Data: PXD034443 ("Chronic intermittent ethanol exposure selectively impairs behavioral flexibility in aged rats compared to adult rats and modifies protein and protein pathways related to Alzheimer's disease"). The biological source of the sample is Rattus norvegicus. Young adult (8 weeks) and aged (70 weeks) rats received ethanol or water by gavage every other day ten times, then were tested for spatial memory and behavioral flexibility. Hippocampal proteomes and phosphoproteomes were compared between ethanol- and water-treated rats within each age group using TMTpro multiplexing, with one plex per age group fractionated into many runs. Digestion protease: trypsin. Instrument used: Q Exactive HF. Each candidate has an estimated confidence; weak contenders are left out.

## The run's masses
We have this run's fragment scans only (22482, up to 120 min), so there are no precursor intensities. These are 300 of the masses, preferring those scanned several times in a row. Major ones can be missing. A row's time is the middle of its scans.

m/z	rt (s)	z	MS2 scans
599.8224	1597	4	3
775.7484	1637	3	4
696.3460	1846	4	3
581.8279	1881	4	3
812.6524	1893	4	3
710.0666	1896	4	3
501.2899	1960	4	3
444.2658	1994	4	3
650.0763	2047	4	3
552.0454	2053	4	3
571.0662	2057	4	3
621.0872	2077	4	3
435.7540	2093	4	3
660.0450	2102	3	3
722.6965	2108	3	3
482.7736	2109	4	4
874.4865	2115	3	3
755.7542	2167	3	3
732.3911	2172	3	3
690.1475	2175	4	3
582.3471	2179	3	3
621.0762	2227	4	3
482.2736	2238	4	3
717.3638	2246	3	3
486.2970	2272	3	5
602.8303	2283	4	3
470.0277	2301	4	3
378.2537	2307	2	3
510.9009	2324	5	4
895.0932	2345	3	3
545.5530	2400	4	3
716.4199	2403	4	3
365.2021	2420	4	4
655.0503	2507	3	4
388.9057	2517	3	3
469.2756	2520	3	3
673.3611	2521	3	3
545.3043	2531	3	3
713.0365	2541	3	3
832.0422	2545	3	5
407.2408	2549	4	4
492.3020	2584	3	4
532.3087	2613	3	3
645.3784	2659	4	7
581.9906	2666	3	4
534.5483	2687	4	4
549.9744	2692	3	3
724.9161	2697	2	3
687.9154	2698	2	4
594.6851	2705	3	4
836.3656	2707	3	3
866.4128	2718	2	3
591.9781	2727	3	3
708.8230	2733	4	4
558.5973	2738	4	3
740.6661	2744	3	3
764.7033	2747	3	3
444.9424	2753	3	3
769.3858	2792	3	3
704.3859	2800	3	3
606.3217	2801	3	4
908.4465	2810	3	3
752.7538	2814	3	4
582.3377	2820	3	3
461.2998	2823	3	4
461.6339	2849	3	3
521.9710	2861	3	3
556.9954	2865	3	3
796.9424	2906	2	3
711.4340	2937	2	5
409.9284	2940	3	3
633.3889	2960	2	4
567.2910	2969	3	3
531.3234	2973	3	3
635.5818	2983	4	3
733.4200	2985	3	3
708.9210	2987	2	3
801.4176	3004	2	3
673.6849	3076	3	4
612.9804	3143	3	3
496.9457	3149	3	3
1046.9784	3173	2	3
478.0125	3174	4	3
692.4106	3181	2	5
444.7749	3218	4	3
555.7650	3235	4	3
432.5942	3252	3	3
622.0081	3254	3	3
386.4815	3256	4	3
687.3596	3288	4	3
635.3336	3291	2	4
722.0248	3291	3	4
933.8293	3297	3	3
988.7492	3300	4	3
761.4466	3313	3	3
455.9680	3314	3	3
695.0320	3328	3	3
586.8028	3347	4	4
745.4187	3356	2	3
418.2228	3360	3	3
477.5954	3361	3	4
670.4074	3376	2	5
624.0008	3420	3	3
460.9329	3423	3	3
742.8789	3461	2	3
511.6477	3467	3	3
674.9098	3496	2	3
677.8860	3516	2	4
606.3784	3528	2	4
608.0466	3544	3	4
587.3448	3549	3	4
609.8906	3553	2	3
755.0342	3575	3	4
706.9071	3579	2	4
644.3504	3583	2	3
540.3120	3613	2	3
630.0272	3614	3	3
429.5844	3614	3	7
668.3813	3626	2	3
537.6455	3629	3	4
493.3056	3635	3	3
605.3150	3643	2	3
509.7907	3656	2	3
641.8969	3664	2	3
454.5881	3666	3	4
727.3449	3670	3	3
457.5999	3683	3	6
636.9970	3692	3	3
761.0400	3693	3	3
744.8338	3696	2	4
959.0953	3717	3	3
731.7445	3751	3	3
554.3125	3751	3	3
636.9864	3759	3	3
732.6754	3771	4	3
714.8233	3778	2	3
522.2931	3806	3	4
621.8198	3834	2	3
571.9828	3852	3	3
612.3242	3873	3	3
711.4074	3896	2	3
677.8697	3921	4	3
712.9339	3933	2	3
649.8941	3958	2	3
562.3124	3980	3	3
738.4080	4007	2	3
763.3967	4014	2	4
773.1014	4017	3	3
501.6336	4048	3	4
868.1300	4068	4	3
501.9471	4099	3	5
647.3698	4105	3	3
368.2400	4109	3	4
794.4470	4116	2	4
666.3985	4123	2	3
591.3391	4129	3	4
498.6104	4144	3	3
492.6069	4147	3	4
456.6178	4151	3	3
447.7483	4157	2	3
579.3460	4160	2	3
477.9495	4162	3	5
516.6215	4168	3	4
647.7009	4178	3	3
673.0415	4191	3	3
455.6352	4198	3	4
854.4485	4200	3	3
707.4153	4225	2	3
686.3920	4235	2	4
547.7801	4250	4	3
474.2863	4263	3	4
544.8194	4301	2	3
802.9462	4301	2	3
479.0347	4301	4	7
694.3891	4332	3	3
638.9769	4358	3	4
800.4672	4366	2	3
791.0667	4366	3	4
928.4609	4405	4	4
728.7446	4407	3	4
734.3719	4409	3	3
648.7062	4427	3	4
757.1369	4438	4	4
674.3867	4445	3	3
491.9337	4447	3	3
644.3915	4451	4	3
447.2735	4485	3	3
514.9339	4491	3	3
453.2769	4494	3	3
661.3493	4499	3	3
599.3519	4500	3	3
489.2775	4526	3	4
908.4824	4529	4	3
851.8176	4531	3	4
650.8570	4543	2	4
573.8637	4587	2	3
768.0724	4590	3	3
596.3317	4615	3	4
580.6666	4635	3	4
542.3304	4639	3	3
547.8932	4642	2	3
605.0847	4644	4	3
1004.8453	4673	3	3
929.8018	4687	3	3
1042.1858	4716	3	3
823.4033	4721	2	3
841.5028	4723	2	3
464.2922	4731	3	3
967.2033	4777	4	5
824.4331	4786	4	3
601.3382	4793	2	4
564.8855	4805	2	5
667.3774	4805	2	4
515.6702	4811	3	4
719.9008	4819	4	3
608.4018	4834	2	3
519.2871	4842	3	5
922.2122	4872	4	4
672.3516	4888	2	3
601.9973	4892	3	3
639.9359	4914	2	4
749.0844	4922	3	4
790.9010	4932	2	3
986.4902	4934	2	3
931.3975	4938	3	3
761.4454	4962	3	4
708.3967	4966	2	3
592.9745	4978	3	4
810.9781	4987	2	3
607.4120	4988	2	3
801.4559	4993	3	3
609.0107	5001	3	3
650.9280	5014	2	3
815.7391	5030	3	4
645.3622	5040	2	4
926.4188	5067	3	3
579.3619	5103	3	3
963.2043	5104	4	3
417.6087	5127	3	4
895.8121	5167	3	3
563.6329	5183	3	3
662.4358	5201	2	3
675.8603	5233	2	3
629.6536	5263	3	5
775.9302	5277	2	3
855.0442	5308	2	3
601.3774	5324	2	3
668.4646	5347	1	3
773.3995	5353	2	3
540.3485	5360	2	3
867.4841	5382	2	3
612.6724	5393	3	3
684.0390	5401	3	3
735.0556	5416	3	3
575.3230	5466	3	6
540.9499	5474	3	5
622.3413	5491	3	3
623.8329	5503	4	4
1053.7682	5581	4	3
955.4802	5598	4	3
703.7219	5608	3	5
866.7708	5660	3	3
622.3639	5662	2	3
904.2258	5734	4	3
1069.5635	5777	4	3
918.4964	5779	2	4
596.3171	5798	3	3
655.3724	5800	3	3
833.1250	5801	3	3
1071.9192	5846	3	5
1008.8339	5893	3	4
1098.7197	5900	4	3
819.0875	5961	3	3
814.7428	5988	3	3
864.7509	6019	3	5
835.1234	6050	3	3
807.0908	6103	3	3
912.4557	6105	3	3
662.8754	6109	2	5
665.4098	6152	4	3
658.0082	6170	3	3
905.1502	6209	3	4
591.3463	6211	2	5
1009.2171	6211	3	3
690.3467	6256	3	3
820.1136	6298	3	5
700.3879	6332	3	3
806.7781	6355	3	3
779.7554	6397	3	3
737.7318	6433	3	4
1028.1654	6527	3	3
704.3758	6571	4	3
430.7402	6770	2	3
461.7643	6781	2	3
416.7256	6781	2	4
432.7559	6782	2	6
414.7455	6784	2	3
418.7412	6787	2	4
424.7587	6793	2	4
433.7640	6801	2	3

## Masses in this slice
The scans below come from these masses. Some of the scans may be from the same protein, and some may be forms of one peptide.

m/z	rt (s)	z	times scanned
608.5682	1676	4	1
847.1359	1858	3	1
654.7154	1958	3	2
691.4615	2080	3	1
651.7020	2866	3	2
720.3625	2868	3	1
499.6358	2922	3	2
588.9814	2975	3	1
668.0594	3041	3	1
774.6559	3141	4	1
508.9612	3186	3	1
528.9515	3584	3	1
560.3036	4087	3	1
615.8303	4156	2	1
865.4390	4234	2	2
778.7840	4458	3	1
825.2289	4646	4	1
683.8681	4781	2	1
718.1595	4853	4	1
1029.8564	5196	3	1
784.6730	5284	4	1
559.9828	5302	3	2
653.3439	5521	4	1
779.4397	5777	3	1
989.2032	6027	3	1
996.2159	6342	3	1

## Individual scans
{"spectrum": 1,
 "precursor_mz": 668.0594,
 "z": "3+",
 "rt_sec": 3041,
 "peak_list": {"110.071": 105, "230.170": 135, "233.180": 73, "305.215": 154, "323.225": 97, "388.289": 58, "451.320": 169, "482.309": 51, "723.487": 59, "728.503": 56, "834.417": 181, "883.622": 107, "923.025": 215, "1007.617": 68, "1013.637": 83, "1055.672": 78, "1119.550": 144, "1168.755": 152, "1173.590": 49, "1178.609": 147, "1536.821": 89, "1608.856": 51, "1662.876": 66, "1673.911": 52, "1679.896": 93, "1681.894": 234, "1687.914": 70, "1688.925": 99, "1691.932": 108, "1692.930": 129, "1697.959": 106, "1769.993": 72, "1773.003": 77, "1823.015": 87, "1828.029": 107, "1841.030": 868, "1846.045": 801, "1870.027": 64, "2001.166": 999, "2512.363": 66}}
Explained peaks: y1 = 451.320, y2 = 883.622, y4 = 1055.672, y5 = 1168.755, b5 = 834.417, b8 = 1119.550, tag ion = 305.215
Likeliest peptide: [+304.2071]-PSTEDLGDK[+304.2071]K[+304.2071]
Reliability: good
Not ruled out: none found

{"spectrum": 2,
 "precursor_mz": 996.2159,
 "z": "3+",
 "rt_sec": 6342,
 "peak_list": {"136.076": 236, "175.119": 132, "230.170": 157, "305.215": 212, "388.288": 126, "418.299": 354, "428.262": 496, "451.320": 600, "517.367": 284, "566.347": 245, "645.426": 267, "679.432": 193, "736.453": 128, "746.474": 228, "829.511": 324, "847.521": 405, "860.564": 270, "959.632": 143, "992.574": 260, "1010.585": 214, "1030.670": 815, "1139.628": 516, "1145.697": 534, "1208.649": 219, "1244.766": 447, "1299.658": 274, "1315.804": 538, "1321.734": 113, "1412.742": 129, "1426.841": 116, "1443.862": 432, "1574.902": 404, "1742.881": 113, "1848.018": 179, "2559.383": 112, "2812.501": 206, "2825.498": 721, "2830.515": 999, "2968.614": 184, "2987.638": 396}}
Explained peaks: y1 = 175.119, y4 = 428.262, y5 = 860.564, y6 = 959.632, y7 = 1030.670, y8 = 1145.697, y9 = 1244.766, y10 = 1315.804, y11 = 1443.862, y12 = 1574.902, y14 = 1848.018, b1 = 418.299, b2 = 517.367, b3 = 645.426, b4 = 746.474, b5 = 847.521, b6 = 1010.585, b7 = 1139.628, b8 = 1299.658, b9 = 1412.742, b12 = 1742.881, b17 = 2559.383, y11-17 = 1426.841, b5-18 = 829.511, b6-18 = 992.574, Imm-Y = 136.076, tag ion = 305.215
Likeliest peptide: [+304.2071]-LVQTTYEC[+57.0215]LMQAVDAVK[+304.2071]PGVR
Reliability: firm
Not ruled out: none found

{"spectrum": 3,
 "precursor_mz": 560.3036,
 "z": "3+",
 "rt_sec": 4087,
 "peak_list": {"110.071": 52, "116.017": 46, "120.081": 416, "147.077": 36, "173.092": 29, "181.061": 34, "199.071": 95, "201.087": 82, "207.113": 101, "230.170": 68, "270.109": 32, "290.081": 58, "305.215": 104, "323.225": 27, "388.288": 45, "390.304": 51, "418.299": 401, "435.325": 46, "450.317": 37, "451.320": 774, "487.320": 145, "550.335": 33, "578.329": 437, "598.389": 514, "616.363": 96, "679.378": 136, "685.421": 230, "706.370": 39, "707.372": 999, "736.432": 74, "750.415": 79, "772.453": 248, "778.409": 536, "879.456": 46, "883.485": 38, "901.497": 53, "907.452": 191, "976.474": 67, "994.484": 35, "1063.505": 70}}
Explained peaks: y1 = 451.320, y2 = 598.389, y3 = 685.421, y4 = 772.453, y5 = 901.497, b1 = 418.299, b2 = 578.329, b3 = 707.372, b4 = 778.409, b5 = 907.452, b6 = 994.484, y5-18 = 883.485, b6-18 = 976.474, b7-18 = 1063.505, a1 = 390.304, a2 = 550.335, a3 = 679.378, a4 = 750.415, a5 = 879.456, int EA-28 = 173.092, int EA = 201.087, int C[+57.0215]E = 290.081, Imm-F = 120.081, tag ion = 305.215
Likeliest peptide: [+304.2071]-LC[+57.0215]EAESSFK[+304.2071]
Reliability: firm
Not ruled out: none found

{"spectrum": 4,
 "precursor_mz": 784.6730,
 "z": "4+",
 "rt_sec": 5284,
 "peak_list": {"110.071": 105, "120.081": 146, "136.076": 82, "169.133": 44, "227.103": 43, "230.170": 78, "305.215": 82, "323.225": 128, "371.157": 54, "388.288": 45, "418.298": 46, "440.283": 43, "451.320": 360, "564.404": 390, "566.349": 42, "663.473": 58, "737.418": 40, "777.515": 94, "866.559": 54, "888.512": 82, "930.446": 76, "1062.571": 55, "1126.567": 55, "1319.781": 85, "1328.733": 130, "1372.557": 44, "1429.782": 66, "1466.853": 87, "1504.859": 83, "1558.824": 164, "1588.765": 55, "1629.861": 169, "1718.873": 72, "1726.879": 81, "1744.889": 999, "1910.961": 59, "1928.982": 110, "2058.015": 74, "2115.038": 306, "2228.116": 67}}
Explained peaks: y1 = 451.320, y2 = 564.404, y3 = 663.473, y4 = 777.515, b2 = 866.559, b6 = 1328.733, b7 = 1429.782, b8 = 1558.824, b9 = 1629.861, b10 = 1744.889, b12 = 1928.982, b13 = 2058.015, b14 = 2115.038, b15 = 2228.116, y18-18^2 = 1126.567, b10-18 = 1726.879, b12-18 = 1910.961, int ADPS = 371.157, Imm-Y = 136.076, tag ion = 305.215
Likeliest peptide: [+304.2071]-EK[+304.2071]PSYDTEADPSEGLMNVLK[+304.2071]
Reliability: firm
Not ruled out: none found

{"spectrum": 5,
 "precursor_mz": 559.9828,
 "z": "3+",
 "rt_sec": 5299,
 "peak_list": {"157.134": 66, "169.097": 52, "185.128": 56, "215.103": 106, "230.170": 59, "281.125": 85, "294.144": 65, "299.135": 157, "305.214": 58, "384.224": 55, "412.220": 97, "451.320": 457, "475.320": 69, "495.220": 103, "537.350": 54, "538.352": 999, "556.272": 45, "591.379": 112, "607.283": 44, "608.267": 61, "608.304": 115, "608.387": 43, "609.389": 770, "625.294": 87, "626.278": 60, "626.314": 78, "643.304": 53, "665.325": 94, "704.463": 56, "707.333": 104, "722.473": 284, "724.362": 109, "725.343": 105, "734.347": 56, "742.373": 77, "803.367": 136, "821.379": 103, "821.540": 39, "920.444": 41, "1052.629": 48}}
Explained peaks: y1 = 451.320, y2 = 538.352, y3 = 609.389, y4 = 722.473, y5 = 821.540, y8 = 1052.629, b2 = 215.103, b6 = 626.314, y3-18 = 591.379, y4-18 = 704.463, b3-18 = 294.144, b5-18 = 495.220, b6-18 = 608.304, b7-18 = 665.325, int LA-28 = 157.134, int LA = 185.128, int PSN-18 = 281.125, int PSN = 299.135, int PSNL = 412.220, int PSNLGS = 556.272, tag ion = 305.214
Likeliest peptide: [+42.0106]-ATPSNLGSSVLASK[+304.2071]
Reliability: firm
Not ruled out: none found

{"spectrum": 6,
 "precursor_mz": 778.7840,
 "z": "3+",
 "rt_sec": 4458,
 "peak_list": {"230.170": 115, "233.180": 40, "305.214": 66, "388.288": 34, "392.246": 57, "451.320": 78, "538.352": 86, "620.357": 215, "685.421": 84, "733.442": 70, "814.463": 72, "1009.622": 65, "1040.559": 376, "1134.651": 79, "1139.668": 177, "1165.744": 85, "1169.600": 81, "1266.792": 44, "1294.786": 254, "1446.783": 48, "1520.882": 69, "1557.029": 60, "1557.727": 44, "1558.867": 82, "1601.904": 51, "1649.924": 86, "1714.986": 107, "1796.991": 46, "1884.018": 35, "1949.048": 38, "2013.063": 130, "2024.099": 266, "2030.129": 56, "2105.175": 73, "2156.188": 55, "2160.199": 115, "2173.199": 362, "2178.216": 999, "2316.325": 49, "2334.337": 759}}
Explained peaks: y1 = 451.320, y2 = 538.352, y3 = 685.421, y4 = 814.463, y6 = 1040.559, y7 = 1169.600, y8 = 1601.904, y9 = 1714.986, b1 = 392.246, b3 = 620.357, b4 = 733.442, b5 = 1165.744, b6 = 1294.786, b8 = 1520.882, b9 = 1649.924, b10 = 1796.991, b11 = 1884.018, a6 = 1266.792, prec = 2334.337, tag ion = 305.214
Likeliest peptide: [+304.2071]-SLDIK[+304.2071]EPEEFSK[+304.2071]
Reliability: firm
Not ruled out: none found

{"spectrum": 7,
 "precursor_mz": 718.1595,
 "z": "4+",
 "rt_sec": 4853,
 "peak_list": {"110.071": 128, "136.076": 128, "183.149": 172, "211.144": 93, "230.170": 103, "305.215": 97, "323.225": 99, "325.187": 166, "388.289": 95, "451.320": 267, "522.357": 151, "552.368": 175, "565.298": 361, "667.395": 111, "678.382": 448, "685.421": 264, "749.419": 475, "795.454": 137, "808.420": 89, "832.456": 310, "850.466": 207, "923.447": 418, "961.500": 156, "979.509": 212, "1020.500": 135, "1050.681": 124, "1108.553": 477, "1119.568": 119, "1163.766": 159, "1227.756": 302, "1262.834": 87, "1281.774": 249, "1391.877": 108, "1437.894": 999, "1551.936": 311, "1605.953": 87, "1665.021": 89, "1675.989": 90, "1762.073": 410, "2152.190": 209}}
Explained peaks: y1 = 451.320, y2 = 552.368, y3 = 667.395, y4 = 795.454, y5 = 1227.756, y7 = 1437.894, y8 = 1551.936, y9 = 1665.021, y10 = 1762.073, b2 = 565.298, b3 = 678.382, b4 = 749.419, b5 = 850.466, b6 = 979.509, b7 = 1108.553, b5-18 = 832.456, b6-18 = 961.500, int PL-28 = 183.149, int PL = 211.144, int PLN = 325.187, tag ion = 305.215
Likeliest peptide: [+304.2071]-MEIATEEPLNPIK[+304.2071]QDTK[+304.2071]
Reliability: firm
Not ruled out: none found

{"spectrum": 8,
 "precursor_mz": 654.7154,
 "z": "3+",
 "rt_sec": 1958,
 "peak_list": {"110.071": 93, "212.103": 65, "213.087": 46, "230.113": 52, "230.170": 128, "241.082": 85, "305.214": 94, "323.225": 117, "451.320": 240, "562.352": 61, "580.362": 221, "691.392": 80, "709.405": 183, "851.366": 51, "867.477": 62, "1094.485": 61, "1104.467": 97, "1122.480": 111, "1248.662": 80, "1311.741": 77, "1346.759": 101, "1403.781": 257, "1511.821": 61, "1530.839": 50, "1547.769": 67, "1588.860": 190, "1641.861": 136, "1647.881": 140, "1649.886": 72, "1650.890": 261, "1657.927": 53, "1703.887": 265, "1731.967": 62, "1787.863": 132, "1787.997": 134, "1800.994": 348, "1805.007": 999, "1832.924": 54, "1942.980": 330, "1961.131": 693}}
Explained peaks: y1 = 451.320, y2 = 580.362, y5 = 867.477, b6 = 1311.741, b8 = 1511.821, y2-18 = 562.352, tag ion = 305.214
Likeliest peptide: [+304.2071]-TK[+304.2071]QESEAEK[+304.2071]
Reliability: good
Not ruled out: none found

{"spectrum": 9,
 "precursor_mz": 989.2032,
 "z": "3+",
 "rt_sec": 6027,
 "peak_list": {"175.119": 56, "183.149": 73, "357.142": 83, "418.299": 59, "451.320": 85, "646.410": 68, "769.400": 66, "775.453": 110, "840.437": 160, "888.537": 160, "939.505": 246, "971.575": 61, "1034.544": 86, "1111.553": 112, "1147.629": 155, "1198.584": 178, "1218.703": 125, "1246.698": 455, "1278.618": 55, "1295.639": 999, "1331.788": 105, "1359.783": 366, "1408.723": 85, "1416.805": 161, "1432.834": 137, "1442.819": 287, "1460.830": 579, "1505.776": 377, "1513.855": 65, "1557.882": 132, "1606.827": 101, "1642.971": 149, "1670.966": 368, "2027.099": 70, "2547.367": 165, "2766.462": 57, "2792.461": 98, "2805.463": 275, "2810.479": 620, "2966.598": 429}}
Explained peaks: y1 = 175.119, y6 = 769.400, y7 = 840.437, y8 = 939.505, y10 = 1111.553, y11 = 1198.584, y12 = 1295.639, y13 = 1408.723, y14 = 1505.776, y15 = 1606.827, b6 = 1034.544, b7 = 1147.629, b8 = 1246.698, b9 = 1359.783, b10 = 1460.830, b11 = 1557.882, b12 = 1670.966, b16 = 2027.099, y12-17 = 1278.618, b10-18 = 1442.819, a8 = 1218.703, a9 = 1331.788, a10 = 1432.834, a12 = 1642.971, int PSGD = 357.142
Likeliest peptide: [+304.2071]-DSLREELVITPLPSGDVAATFQFR
Reliability: firm
Not ruled out: none found

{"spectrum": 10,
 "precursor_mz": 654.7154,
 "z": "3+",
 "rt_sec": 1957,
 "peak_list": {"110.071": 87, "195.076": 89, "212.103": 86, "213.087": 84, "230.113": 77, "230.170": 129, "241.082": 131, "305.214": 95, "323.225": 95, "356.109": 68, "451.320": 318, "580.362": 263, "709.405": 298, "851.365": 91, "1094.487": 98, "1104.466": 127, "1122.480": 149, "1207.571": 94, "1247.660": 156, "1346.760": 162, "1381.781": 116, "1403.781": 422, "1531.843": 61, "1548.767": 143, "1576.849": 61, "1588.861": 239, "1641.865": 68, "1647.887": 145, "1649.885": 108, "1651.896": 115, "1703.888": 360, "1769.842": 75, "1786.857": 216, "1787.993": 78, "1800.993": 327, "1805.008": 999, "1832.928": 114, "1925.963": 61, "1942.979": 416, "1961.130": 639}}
Explained peaks: y1 = 451.320, y2 = 580.362, tag ion = 305.214
Likeliest peptide: [+304.2071]-TK[+304.2071]QESEAEK[+304.2071]
Reliability: good
Not ruled out: none found

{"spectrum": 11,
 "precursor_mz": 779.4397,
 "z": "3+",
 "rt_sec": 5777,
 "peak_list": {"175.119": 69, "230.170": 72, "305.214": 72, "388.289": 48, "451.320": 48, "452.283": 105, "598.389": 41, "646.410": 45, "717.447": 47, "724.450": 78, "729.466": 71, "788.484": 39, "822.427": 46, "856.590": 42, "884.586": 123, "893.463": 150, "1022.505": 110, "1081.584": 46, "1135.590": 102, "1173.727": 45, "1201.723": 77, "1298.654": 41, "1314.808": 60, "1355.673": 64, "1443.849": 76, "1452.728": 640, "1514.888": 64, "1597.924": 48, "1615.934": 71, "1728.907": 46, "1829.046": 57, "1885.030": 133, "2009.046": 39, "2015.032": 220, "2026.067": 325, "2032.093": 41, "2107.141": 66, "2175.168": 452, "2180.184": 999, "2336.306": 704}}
Explained peaks: y1 = 175.119, y6 = 822.427, y7 = 893.463, y8 = 1022.505, y9 = 1135.590, y10 = 1298.654, y11 = 1355.673, y12 = 1452.728, y13 = 1885.030, b1 = 452.283, b2 = 884.586, b5 = 1201.723, b6 = 1314.808, b7 = 1443.849, b8 = 1514.888, b9 = 1615.934, b11 = 1829.046, b9-18 = 1597.924, a2 = 856.590, a5 = 1173.727, prec = 2336.306, tag ion = 305.214
Likeliest peptide: [+304.2071]-FK[+304.2071]PGYLEATVNWFR
Reliability: firm
Not ruled out: none found

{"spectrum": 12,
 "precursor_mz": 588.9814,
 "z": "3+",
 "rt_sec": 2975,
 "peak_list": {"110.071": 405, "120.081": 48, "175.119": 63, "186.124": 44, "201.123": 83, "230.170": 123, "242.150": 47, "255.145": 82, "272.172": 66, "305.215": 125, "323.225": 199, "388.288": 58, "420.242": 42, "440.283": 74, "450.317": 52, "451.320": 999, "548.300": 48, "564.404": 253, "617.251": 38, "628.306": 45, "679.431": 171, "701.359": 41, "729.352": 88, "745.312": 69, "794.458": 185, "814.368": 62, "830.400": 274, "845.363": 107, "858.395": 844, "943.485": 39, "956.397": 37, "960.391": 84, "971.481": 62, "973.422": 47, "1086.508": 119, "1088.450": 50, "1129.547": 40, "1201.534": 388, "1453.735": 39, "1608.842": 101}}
Explained peaks: y1 = 451.320, y2 = 564.404, y3 = 679.431, y4 = 794.458, b2 = 242.150, b5 = 628.306, b6 = 729.352, b7 = 858.395, b8 = 971.481, b9 = 1086.508, b10 = 1201.534, a6 = 701.359, a7 = 830.400, a8 = 943.485, tag ion = 305.215
Likeliest peptide: LQDRDTEIDDLK[+304.2071]
Reliability: firm
Not ruled out: none found

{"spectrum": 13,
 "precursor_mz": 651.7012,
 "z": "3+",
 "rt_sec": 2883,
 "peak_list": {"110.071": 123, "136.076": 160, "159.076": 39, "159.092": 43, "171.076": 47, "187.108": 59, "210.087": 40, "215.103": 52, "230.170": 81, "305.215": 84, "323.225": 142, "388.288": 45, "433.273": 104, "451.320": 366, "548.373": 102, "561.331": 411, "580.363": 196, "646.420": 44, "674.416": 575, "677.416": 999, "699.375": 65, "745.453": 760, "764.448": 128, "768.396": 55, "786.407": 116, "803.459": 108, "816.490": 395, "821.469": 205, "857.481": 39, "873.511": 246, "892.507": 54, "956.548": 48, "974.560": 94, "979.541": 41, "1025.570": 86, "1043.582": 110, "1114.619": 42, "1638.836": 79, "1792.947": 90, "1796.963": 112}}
Explained peaks: y1 = 451.320, y2 = 580.363, y3 = 677.416, y4 = 764.448, y5 = 821.469, y6 = 892.507, y7 = 979.541, b1 = 433.273, b2 = 561.331, b3 = 674.416, b4 = 745.453, b5 = 816.490, b6 = 873.511, b7 = 974.560, y5-18 = 803.459, b7-18 = 956.548, b8-18 = 1043.582, b9-18 = 1114.619, a3 = 646.420, int GT = 159.076, tag ion = 305.215
Likeliest peptide: [+304.2071]-QQLAAGTSAGSPEK[+304.2071]
Reliability: firm
Not ruled out: none found

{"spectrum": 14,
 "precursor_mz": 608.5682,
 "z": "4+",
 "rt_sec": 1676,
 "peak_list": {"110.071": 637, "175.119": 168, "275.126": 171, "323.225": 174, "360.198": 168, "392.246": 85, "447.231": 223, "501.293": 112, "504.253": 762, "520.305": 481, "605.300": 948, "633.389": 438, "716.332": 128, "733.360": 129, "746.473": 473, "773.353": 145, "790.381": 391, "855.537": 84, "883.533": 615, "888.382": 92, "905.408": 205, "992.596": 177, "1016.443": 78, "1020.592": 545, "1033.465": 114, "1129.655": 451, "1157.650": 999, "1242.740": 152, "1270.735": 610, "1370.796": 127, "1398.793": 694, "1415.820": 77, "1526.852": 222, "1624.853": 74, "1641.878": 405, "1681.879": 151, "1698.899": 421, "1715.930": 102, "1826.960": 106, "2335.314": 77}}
Explained peaks: nothing assigned
Likeliest peptide: unidentified

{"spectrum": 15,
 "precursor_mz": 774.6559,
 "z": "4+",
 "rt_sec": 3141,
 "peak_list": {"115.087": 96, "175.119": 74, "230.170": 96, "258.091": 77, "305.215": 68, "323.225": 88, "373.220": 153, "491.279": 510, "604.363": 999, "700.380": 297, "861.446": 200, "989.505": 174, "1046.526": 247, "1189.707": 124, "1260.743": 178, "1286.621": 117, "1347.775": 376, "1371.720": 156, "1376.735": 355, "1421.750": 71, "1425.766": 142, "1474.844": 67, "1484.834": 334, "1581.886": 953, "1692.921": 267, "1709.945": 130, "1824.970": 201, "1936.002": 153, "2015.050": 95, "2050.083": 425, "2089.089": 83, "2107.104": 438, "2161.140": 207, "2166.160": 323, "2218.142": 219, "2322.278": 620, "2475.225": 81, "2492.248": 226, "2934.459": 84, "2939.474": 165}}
Explained peaks: y1 = 175.119, y3 = 373.220, y6 = 700.380, y8 = 1189.707, y9 = 1260.743, y10 = 1347.775, y11 = 1484.834, y12 = 1581.886, y13 = 1709.945, y14 = 1824.970, y16 = 2050.083, y17 = 2107.104, y20 = 2492.248, b2 = 491.279, b3 = 604.363, b5 = 861.446, b6 = 989.505, b7 = 1046.526, y13-17 = 1692.921, y15-17 = 1936.002, y17-18 = 2089.089, y18-17 = 2218.142, int PC[+57.0215] = 258.091, tag ion = 305.215
Likeliest peptide: [+304.2071]-ADLPC[+57.0215]QGPQDQPHSAGK[+304.2071]PMVPTR
Reliability: firm
Not ruled out: none found

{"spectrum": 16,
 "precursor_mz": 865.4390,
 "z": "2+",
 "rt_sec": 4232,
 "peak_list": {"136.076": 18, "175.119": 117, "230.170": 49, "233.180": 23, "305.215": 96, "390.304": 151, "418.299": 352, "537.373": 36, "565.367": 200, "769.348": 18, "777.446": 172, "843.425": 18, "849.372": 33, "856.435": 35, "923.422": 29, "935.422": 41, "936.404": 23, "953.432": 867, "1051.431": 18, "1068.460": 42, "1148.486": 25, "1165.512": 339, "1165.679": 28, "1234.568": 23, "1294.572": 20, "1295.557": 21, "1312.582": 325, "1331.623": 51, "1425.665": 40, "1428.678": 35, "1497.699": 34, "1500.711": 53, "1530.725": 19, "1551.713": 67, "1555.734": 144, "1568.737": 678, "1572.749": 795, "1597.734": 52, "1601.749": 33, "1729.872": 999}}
Explained peaks: nothing assigned
Likeliest peptide: none found

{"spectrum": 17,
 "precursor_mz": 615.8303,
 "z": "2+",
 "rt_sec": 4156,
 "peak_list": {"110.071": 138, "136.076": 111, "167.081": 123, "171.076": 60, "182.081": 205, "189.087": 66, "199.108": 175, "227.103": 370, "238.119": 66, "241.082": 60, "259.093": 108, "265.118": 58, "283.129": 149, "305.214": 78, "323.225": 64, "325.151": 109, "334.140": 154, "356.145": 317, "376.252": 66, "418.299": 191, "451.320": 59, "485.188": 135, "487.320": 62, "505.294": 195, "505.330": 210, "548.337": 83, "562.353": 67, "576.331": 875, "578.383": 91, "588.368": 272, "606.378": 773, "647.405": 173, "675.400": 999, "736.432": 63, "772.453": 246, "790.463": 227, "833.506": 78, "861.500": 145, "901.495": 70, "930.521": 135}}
Explained peaks: y1 = 182.081, y2 = 283.129, b1 = 418.299, b2 = 505.330, b3 = 606.378, b5 = 790.463, b6 = 861.500, y2-18 = 265.118, b2-18 = 487.320, b3-18 = 588.368, b5-18 = 772.453, b7-18 = 930.521, a3 = 578.383, a6 = 833.506, Imm-Y = 136.076, tag ion = 305.214
Likeliest peptide: [+304.2071]-LSTPSASTY
Reliability: firm
Not ruled out: none found

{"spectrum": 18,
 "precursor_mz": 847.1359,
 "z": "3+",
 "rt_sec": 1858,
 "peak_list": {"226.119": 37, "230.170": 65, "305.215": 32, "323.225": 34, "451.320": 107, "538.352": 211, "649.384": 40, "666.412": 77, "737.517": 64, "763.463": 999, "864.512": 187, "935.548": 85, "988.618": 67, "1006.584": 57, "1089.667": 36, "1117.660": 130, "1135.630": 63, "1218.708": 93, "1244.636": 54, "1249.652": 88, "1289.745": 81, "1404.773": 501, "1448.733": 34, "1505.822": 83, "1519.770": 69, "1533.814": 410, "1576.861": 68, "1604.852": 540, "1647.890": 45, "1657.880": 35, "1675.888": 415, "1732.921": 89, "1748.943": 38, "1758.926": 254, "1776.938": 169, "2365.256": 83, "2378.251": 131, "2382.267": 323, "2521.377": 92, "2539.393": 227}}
Explained peaks: y1 = 451.320, y2 = 538.352, y3 = 666.412, y4 = 763.463, y5 = 864.512, y6 = 935.548, y7 = 1006.584, y8 = 1135.630, b1 = 737.517, b3 = 988.618, b4 = 1117.660, b5 = 1218.708, b6 = 1289.745, b7 = 1404.773, b8 = 1533.814, b9 = 1604.852, b10 = 1675.888, b11 = 1776.938, y3-17 = 649.384, b10-18 = 1657.880, b11-18 = 1758.926, a4 = 1089.667, a8 = 1505.822, a9 = 1576.861, a10 = 1647.890, a11 = 1748.943, prec = 2539.393, int PQ = 226.119, tag ion = 305.215
Likeliest peptide: [+304.2071]-K[+304.2071]HNETADEAATPQSK[+304.2071]
Reliability: firm
Not ruled out: none found

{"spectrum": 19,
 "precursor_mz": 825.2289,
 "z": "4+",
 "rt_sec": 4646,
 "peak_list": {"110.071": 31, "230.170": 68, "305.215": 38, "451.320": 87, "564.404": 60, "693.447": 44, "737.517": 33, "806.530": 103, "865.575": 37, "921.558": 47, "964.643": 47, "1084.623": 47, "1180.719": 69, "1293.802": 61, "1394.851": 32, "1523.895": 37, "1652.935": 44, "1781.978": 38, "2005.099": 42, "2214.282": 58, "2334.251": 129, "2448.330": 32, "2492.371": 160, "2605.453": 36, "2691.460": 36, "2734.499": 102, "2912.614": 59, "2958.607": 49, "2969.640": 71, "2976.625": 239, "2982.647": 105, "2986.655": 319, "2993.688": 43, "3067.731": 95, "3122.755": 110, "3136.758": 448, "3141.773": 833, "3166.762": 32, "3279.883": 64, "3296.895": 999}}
Explained peaks: y1 = 451.320, y2 = 564.404, y3 = 693.447, y4 = 806.530, y5 = 921.558, y6 = 1084.623, y11 = 2005.099, y14 = 2334.251, b1 = 737.517, b2 = 865.575, b3 = 964.643, b5 = 1180.719, b6 = 1293.802, b7 = 1394.851, b8 = 1523.895, b9 = 1652.935, b10 = 1781.978, b11 = 2214.282, b13 = 2492.371, b14 = 2605.453, b15 = 2734.499, tag ion = 305.215
Likeliest peptide: [+304.2071]-K[+304.2071]QVSELTEEEK[+304.2071]YDLELK[+304.2071]
Reliability: firm
Not ruled out: none found

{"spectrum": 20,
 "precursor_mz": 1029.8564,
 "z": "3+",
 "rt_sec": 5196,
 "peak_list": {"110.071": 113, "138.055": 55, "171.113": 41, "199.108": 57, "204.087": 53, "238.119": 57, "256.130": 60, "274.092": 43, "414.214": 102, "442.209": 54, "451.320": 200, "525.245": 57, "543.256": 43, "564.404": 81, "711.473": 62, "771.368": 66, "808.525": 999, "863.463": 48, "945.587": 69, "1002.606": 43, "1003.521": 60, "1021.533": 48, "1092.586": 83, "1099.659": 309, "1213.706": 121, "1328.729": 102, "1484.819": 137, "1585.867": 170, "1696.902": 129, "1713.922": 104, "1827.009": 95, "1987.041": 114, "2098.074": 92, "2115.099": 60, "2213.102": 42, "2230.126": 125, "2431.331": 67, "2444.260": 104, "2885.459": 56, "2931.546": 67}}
Explained peaks: y1 = 451.320, y7 = 1092.586, b5 = 863.463, b7 = 1021.533, b7-18 = 1003.521
Likeliest peptide: [+304.2071]-C[+57.0215]VDALSAISVQTATC[+57.0215]NPEAESQK[+304.2071]
Reliability: tentative
Not ruled out: none found

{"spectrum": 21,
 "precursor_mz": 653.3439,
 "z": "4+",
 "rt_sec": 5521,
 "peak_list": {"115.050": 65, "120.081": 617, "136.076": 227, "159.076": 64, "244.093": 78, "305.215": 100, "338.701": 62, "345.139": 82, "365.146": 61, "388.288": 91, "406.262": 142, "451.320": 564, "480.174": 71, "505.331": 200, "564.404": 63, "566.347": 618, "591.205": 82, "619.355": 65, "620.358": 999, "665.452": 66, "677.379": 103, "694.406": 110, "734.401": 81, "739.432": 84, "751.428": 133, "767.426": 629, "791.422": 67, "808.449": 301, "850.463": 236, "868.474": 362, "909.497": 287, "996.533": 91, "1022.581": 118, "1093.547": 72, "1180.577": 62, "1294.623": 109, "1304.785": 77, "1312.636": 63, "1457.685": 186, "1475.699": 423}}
Explained peaks: y1 = 451.320, y2 = 566.347, y3 = 694.406, y4 = 751.428, y5 = 808.449, y6 = 909.497, y7 = 1022.581, b1 = 406.262, b2 = 505.331, b3 = 620.358, b4 = 767.426, b5 = 868.474, b6 = 996.533, b9 = 1312.636, b10 = 1475.699, y3-17 = 677.379, y3-18^2 = 338.701, y4-17 = 734.401, y5-17 = 791.422, b5-18 = 850.463, b7-18 = 1093.547, b8-18 = 1180.577, b9-18 = 1294.623, b10-18 = 1457.685, a4 = 739.432, int GG = 115.050, int TG = 159.076, int QD = 244.093, int TQD = 345.139, int SNY = 365.146, int DSNY = 480.174, Imm-F = 120.081, Imm-Y = 136.076, tag ion = 305.215
Likeliest peptide: [+304.2071]-TVDFTQDSNYLLTGGQDK[+304.2071]
Reliability: firm
Not ruled out: none found

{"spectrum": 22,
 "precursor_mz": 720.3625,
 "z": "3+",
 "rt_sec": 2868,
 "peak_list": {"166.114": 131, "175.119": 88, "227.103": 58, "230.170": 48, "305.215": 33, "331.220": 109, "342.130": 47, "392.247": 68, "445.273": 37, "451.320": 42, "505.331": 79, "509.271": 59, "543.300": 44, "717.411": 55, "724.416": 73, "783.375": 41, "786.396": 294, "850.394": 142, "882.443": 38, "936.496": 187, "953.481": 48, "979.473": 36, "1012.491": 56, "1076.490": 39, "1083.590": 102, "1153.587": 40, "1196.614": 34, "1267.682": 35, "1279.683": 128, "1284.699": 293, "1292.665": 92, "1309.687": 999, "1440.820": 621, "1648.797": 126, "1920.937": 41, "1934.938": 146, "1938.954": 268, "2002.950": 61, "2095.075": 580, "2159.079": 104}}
Explained peaks: y1 = 175.119, y2 = 331.220, y2^2 = 166.114, y4 = 543.300, y9 = 1083.590, y11 = 1309.687, b2 = 509.271, b5 = 850.394, b7 = 1076.490, y6-17 = 783.375, y7-17 = 882.443, y8-17 = 953.481, y11-17 = 1292.665, b2-64 = 445.273, b5-64 = 786.396, b7-64 = 1012.491, b9-64 = 1196.614, prec = 2159.079, int PED = 342.130, tag ion = 305.215
Likeliest peptide: [+304.2071]-GM[+15.9949]PEDPELAVQEPDRR
Reliability: good
Not ruled out: none found

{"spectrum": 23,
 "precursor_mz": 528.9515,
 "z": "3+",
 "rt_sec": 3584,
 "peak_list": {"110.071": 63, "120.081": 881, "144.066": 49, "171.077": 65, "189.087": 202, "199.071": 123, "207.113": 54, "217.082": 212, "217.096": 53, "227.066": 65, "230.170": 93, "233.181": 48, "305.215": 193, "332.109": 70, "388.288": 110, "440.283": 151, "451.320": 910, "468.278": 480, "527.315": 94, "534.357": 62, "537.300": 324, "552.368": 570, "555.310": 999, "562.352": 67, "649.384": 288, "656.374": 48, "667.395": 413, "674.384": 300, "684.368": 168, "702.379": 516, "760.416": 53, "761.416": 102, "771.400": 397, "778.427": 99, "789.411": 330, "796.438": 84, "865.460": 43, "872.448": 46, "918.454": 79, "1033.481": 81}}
Explained peaks: y1 = 451.320, y2 = 552.368, y3 = 667.395, y4 = 796.438, b1 = 468.278, b2 = 555.310, b3 = 702.379, b4 = 789.411, b5 = 918.454, b6 = 1033.481, y2-18 = 534.357, y3-18 = 649.384, y4-18 = 778.427, y5-18 = 865.460, b2-18 = 537.300, b3-18 = 684.368, b4-18 = 771.400, a1 = 440.283, a2 = 527.315, a3 = 674.384, a4 = 761.416, int SE-28 = 189.087, int SE-18 = 199.071, int SE = 217.082, int SED = 332.109, Imm-F = 120.081, tag ion = 305.215
Likeliest peptide: [+304.2071]-YSFSEDTK[+304.2071]
Reliability: firm
Not ruled out: none found

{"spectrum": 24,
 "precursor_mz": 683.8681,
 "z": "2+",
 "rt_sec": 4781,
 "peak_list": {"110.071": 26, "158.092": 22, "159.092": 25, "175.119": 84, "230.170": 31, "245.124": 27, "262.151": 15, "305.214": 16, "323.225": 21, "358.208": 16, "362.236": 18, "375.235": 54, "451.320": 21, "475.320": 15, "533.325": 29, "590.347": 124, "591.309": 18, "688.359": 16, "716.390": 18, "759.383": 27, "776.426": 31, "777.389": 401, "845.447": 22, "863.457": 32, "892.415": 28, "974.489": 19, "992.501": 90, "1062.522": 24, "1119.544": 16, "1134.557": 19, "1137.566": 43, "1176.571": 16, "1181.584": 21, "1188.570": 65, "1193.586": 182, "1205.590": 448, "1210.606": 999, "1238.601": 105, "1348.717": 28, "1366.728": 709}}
Explained peaks: y1 = 175.119, y2 = 262.151, y3 = 375.235, y5 = 591.309, y6 = 777.389, y7 = 892.415, b1 = 362.236, b2 = 475.320, b3 = 590.347, b4 = 776.426, b5 = 863.457, b6 = 992.501, y1-17 = 158.092, y2-17 = 245.124, y3-17 = 358.208, y6-18 = 759.383, b5-18 = 845.447, b6-18 = 974.489, prec = 1366.728, Imm-W = 159.092, tag ion = 305.214
Likeliest peptide: [+304.2071]-GLDWSELSR
Reliability: firm
Not ruled out: none found

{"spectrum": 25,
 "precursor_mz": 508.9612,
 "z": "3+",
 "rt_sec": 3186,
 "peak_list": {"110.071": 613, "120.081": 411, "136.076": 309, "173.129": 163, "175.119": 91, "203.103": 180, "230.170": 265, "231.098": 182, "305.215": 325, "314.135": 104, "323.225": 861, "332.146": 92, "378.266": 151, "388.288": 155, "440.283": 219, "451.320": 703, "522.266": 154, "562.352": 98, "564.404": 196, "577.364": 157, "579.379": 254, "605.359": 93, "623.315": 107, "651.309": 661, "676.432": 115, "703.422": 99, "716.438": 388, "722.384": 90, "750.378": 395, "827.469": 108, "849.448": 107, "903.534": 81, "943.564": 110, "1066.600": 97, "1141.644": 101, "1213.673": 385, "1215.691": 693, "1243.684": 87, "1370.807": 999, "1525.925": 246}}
Explained peaks: y1 = 451.320, y3 = 577.364, y4 = 676.432, b2 = 522.266, b3 = 651.309, b4 = 750.378, b5 = 849.448, a3 = 623.315, a4 = 722.384, tag ion = 305.215
Likeliest peptide: [+304.2071]-GC[+57.0215]EVVVS[-18.0106]GK[+304.2071]
Reliability: good
Not ruled out: none found

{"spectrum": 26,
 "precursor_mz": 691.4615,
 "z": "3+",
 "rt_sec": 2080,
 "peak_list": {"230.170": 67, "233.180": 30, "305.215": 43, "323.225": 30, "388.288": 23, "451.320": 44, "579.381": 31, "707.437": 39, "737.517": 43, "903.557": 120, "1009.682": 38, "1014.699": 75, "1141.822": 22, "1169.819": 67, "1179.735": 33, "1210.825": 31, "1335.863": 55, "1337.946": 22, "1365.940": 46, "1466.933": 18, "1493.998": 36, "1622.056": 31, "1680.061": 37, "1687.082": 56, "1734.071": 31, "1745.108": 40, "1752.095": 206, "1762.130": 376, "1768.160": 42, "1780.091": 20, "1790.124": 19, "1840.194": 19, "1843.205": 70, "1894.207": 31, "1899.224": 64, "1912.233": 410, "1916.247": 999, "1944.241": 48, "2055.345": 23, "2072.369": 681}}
Explained peaks: y1 = 451.320, y2 = 579.381, y3 = 707.437, y5 = 903.557, y6 = 1335.863, b1 = 737.517, b2 = 1169.819, b4 = 1365.940, b5 = 1493.998, b6 = 1622.056, a2 = 1141.822, a4 = 1337.946, prec = 2072.369, tag ion = 305.215
Likeliest peptide: [+304.2071]-K[+304.2071]K[+304.2071]PVQQK[+304.2071]
Reliability: good
Not ruled out: none found

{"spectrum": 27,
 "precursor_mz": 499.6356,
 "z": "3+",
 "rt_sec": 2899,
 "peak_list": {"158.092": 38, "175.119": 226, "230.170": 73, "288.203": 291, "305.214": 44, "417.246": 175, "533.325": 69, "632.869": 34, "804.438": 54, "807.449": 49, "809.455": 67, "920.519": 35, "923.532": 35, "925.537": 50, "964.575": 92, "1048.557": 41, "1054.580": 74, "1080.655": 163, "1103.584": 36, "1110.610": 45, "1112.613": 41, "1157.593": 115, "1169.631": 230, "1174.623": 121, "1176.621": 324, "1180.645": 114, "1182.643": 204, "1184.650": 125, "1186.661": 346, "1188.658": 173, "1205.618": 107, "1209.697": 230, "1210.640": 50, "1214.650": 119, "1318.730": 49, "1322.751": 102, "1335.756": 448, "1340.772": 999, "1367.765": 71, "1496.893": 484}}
Explained peaks: y1 = 175.119, y2 = 288.203, y3 = 417.246, y5 = 964.575, b2 = 533.325, b4 = 1080.655, b5 = 1209.697, y1-17 = 158.092, prec = 1496.893, tag ion = 305.214
Likeliest peptide: [+304.2071]-LDK[+304.2071]DEIR
Reliability: good
Not ruled out: none found

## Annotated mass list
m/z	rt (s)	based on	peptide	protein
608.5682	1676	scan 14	unassigned	-
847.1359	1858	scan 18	[+304.2071]-K[+304.2071]HNETADEAATPQSK[+304.2071]	Nolc1
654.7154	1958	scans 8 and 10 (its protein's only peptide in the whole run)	[+304.2071]-TK[+304.2071]QESEAEK[+304.2071]	Slc22a8 (rests on one peptide)
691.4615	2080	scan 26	[+304.2071]-K[+304.2071]K[+304.2071]PVQQK[+304.2071]	Nolc1
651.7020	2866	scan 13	[+304.2071]-QQLAAGTSAGSPEK[+304.2071]	Tcof1
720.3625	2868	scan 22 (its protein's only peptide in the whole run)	[+304.2071]-GM[+15.9949]PEDPELAVQEPDRR	Slc25a44 (rests on one peptide)
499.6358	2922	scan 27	[+304.2071]-LDK[+304.2071]DEIR	Rcn1
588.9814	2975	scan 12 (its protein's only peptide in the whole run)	LQDRDTEIDDLK[+304.2071]	Snph (rests on one peptide)
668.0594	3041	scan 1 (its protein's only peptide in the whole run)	[+304.2071]-PSTEDLGDK[+304.2071]K[+304.2071]	Sumo1 (rests on one peptide)
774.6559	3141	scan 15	[+304.2071]-ADLPC[+57.0215]QGPQDQPHSAGK[+304.2071]PMVPTR	Sorbs1
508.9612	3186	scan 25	[+304.2071]-GC[+57.0215]EVVVS[-18.0106]GK[+304.2071]	Rps3
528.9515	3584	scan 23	[+304.2071]-YSFSEDTK[+304.2071]	Sorbs1
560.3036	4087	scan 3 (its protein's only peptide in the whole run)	[+304.2071]-LC[+57.0215]EAESSFK[+304.2071]	C9orf72 (rests on one peptide)
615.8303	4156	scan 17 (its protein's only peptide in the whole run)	[+304.2071]-LSTPSASTY	Bnip3l (rests on one peptide)
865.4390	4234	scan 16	unassigned	-
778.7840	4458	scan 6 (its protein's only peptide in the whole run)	[+304.2071]-SLDIK[+304.2071]EPEEFSK[+304.2071]	Fsd1l (rests on one peptide)
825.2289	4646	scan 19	[+304.2071]-K[+304.2071]QVSELTEEEK[+304.2071]YDLELK[+304.2071]	Mrps7
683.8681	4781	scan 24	[+304.2071]-GLDWSELSR	Astn1
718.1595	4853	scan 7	[+304.2071]-MEIATEEPLNPIK[+304.2071]QDTK[+304.2071]	Ppa2
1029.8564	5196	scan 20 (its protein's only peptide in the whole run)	[+304.2071]-C[+57.0215]VDALSAISVQTATC[+57.0215]NPEAESQK[+304.2071] (uncertain)	Mrc1, if the peptide is right (rests on one peptide)
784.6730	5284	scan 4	[+304.2071]-EK[+304.2071]PSYDTEADPSEGLMNVLK[+304.2071]	Cacybp
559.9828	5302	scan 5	[+42.0106]-ATPSNLGSSVLASK[+304.2071]	Pip4k2a
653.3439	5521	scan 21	[+304.2071]-TVDFTQDSNYLLTGGQDK[+304.2071]	Strap
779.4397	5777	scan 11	[+304.2071]-FK[+304.2071]PGYLEATVNWFR	Ppa2
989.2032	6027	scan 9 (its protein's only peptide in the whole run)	[+304.2071]-DSLREELVITPLPSGDVAATFQFR	Pigt (rests on one peptide)
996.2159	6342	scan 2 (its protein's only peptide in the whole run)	[+304.2071]-LVQTTYEC[+57.0215]LMQAVDAVK[+304.2071]PGVR	Metap1 (rests on one peptide)

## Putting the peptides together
- Scans 7 and 11: 2 peptides of inorganic diphosphatase (Ppa2, D4A830). These scans cover residues 101-117 and 221-234 of its 329 residues.
- Scans 15 and 23: 2 peptides of Sorbin and SH3 domain containing 1 (Sorbs1, A0ABK0LDC1). These scans cover residues 293-300 and 946-968 of its 1623 residues.
- Scans 18 and 26: 2 peptides of Nucleolar and coiled-body phosphoprotein 1 (Nolc1, P41777). These scans cover residues 145-151 and 592-606 of its 704 residues.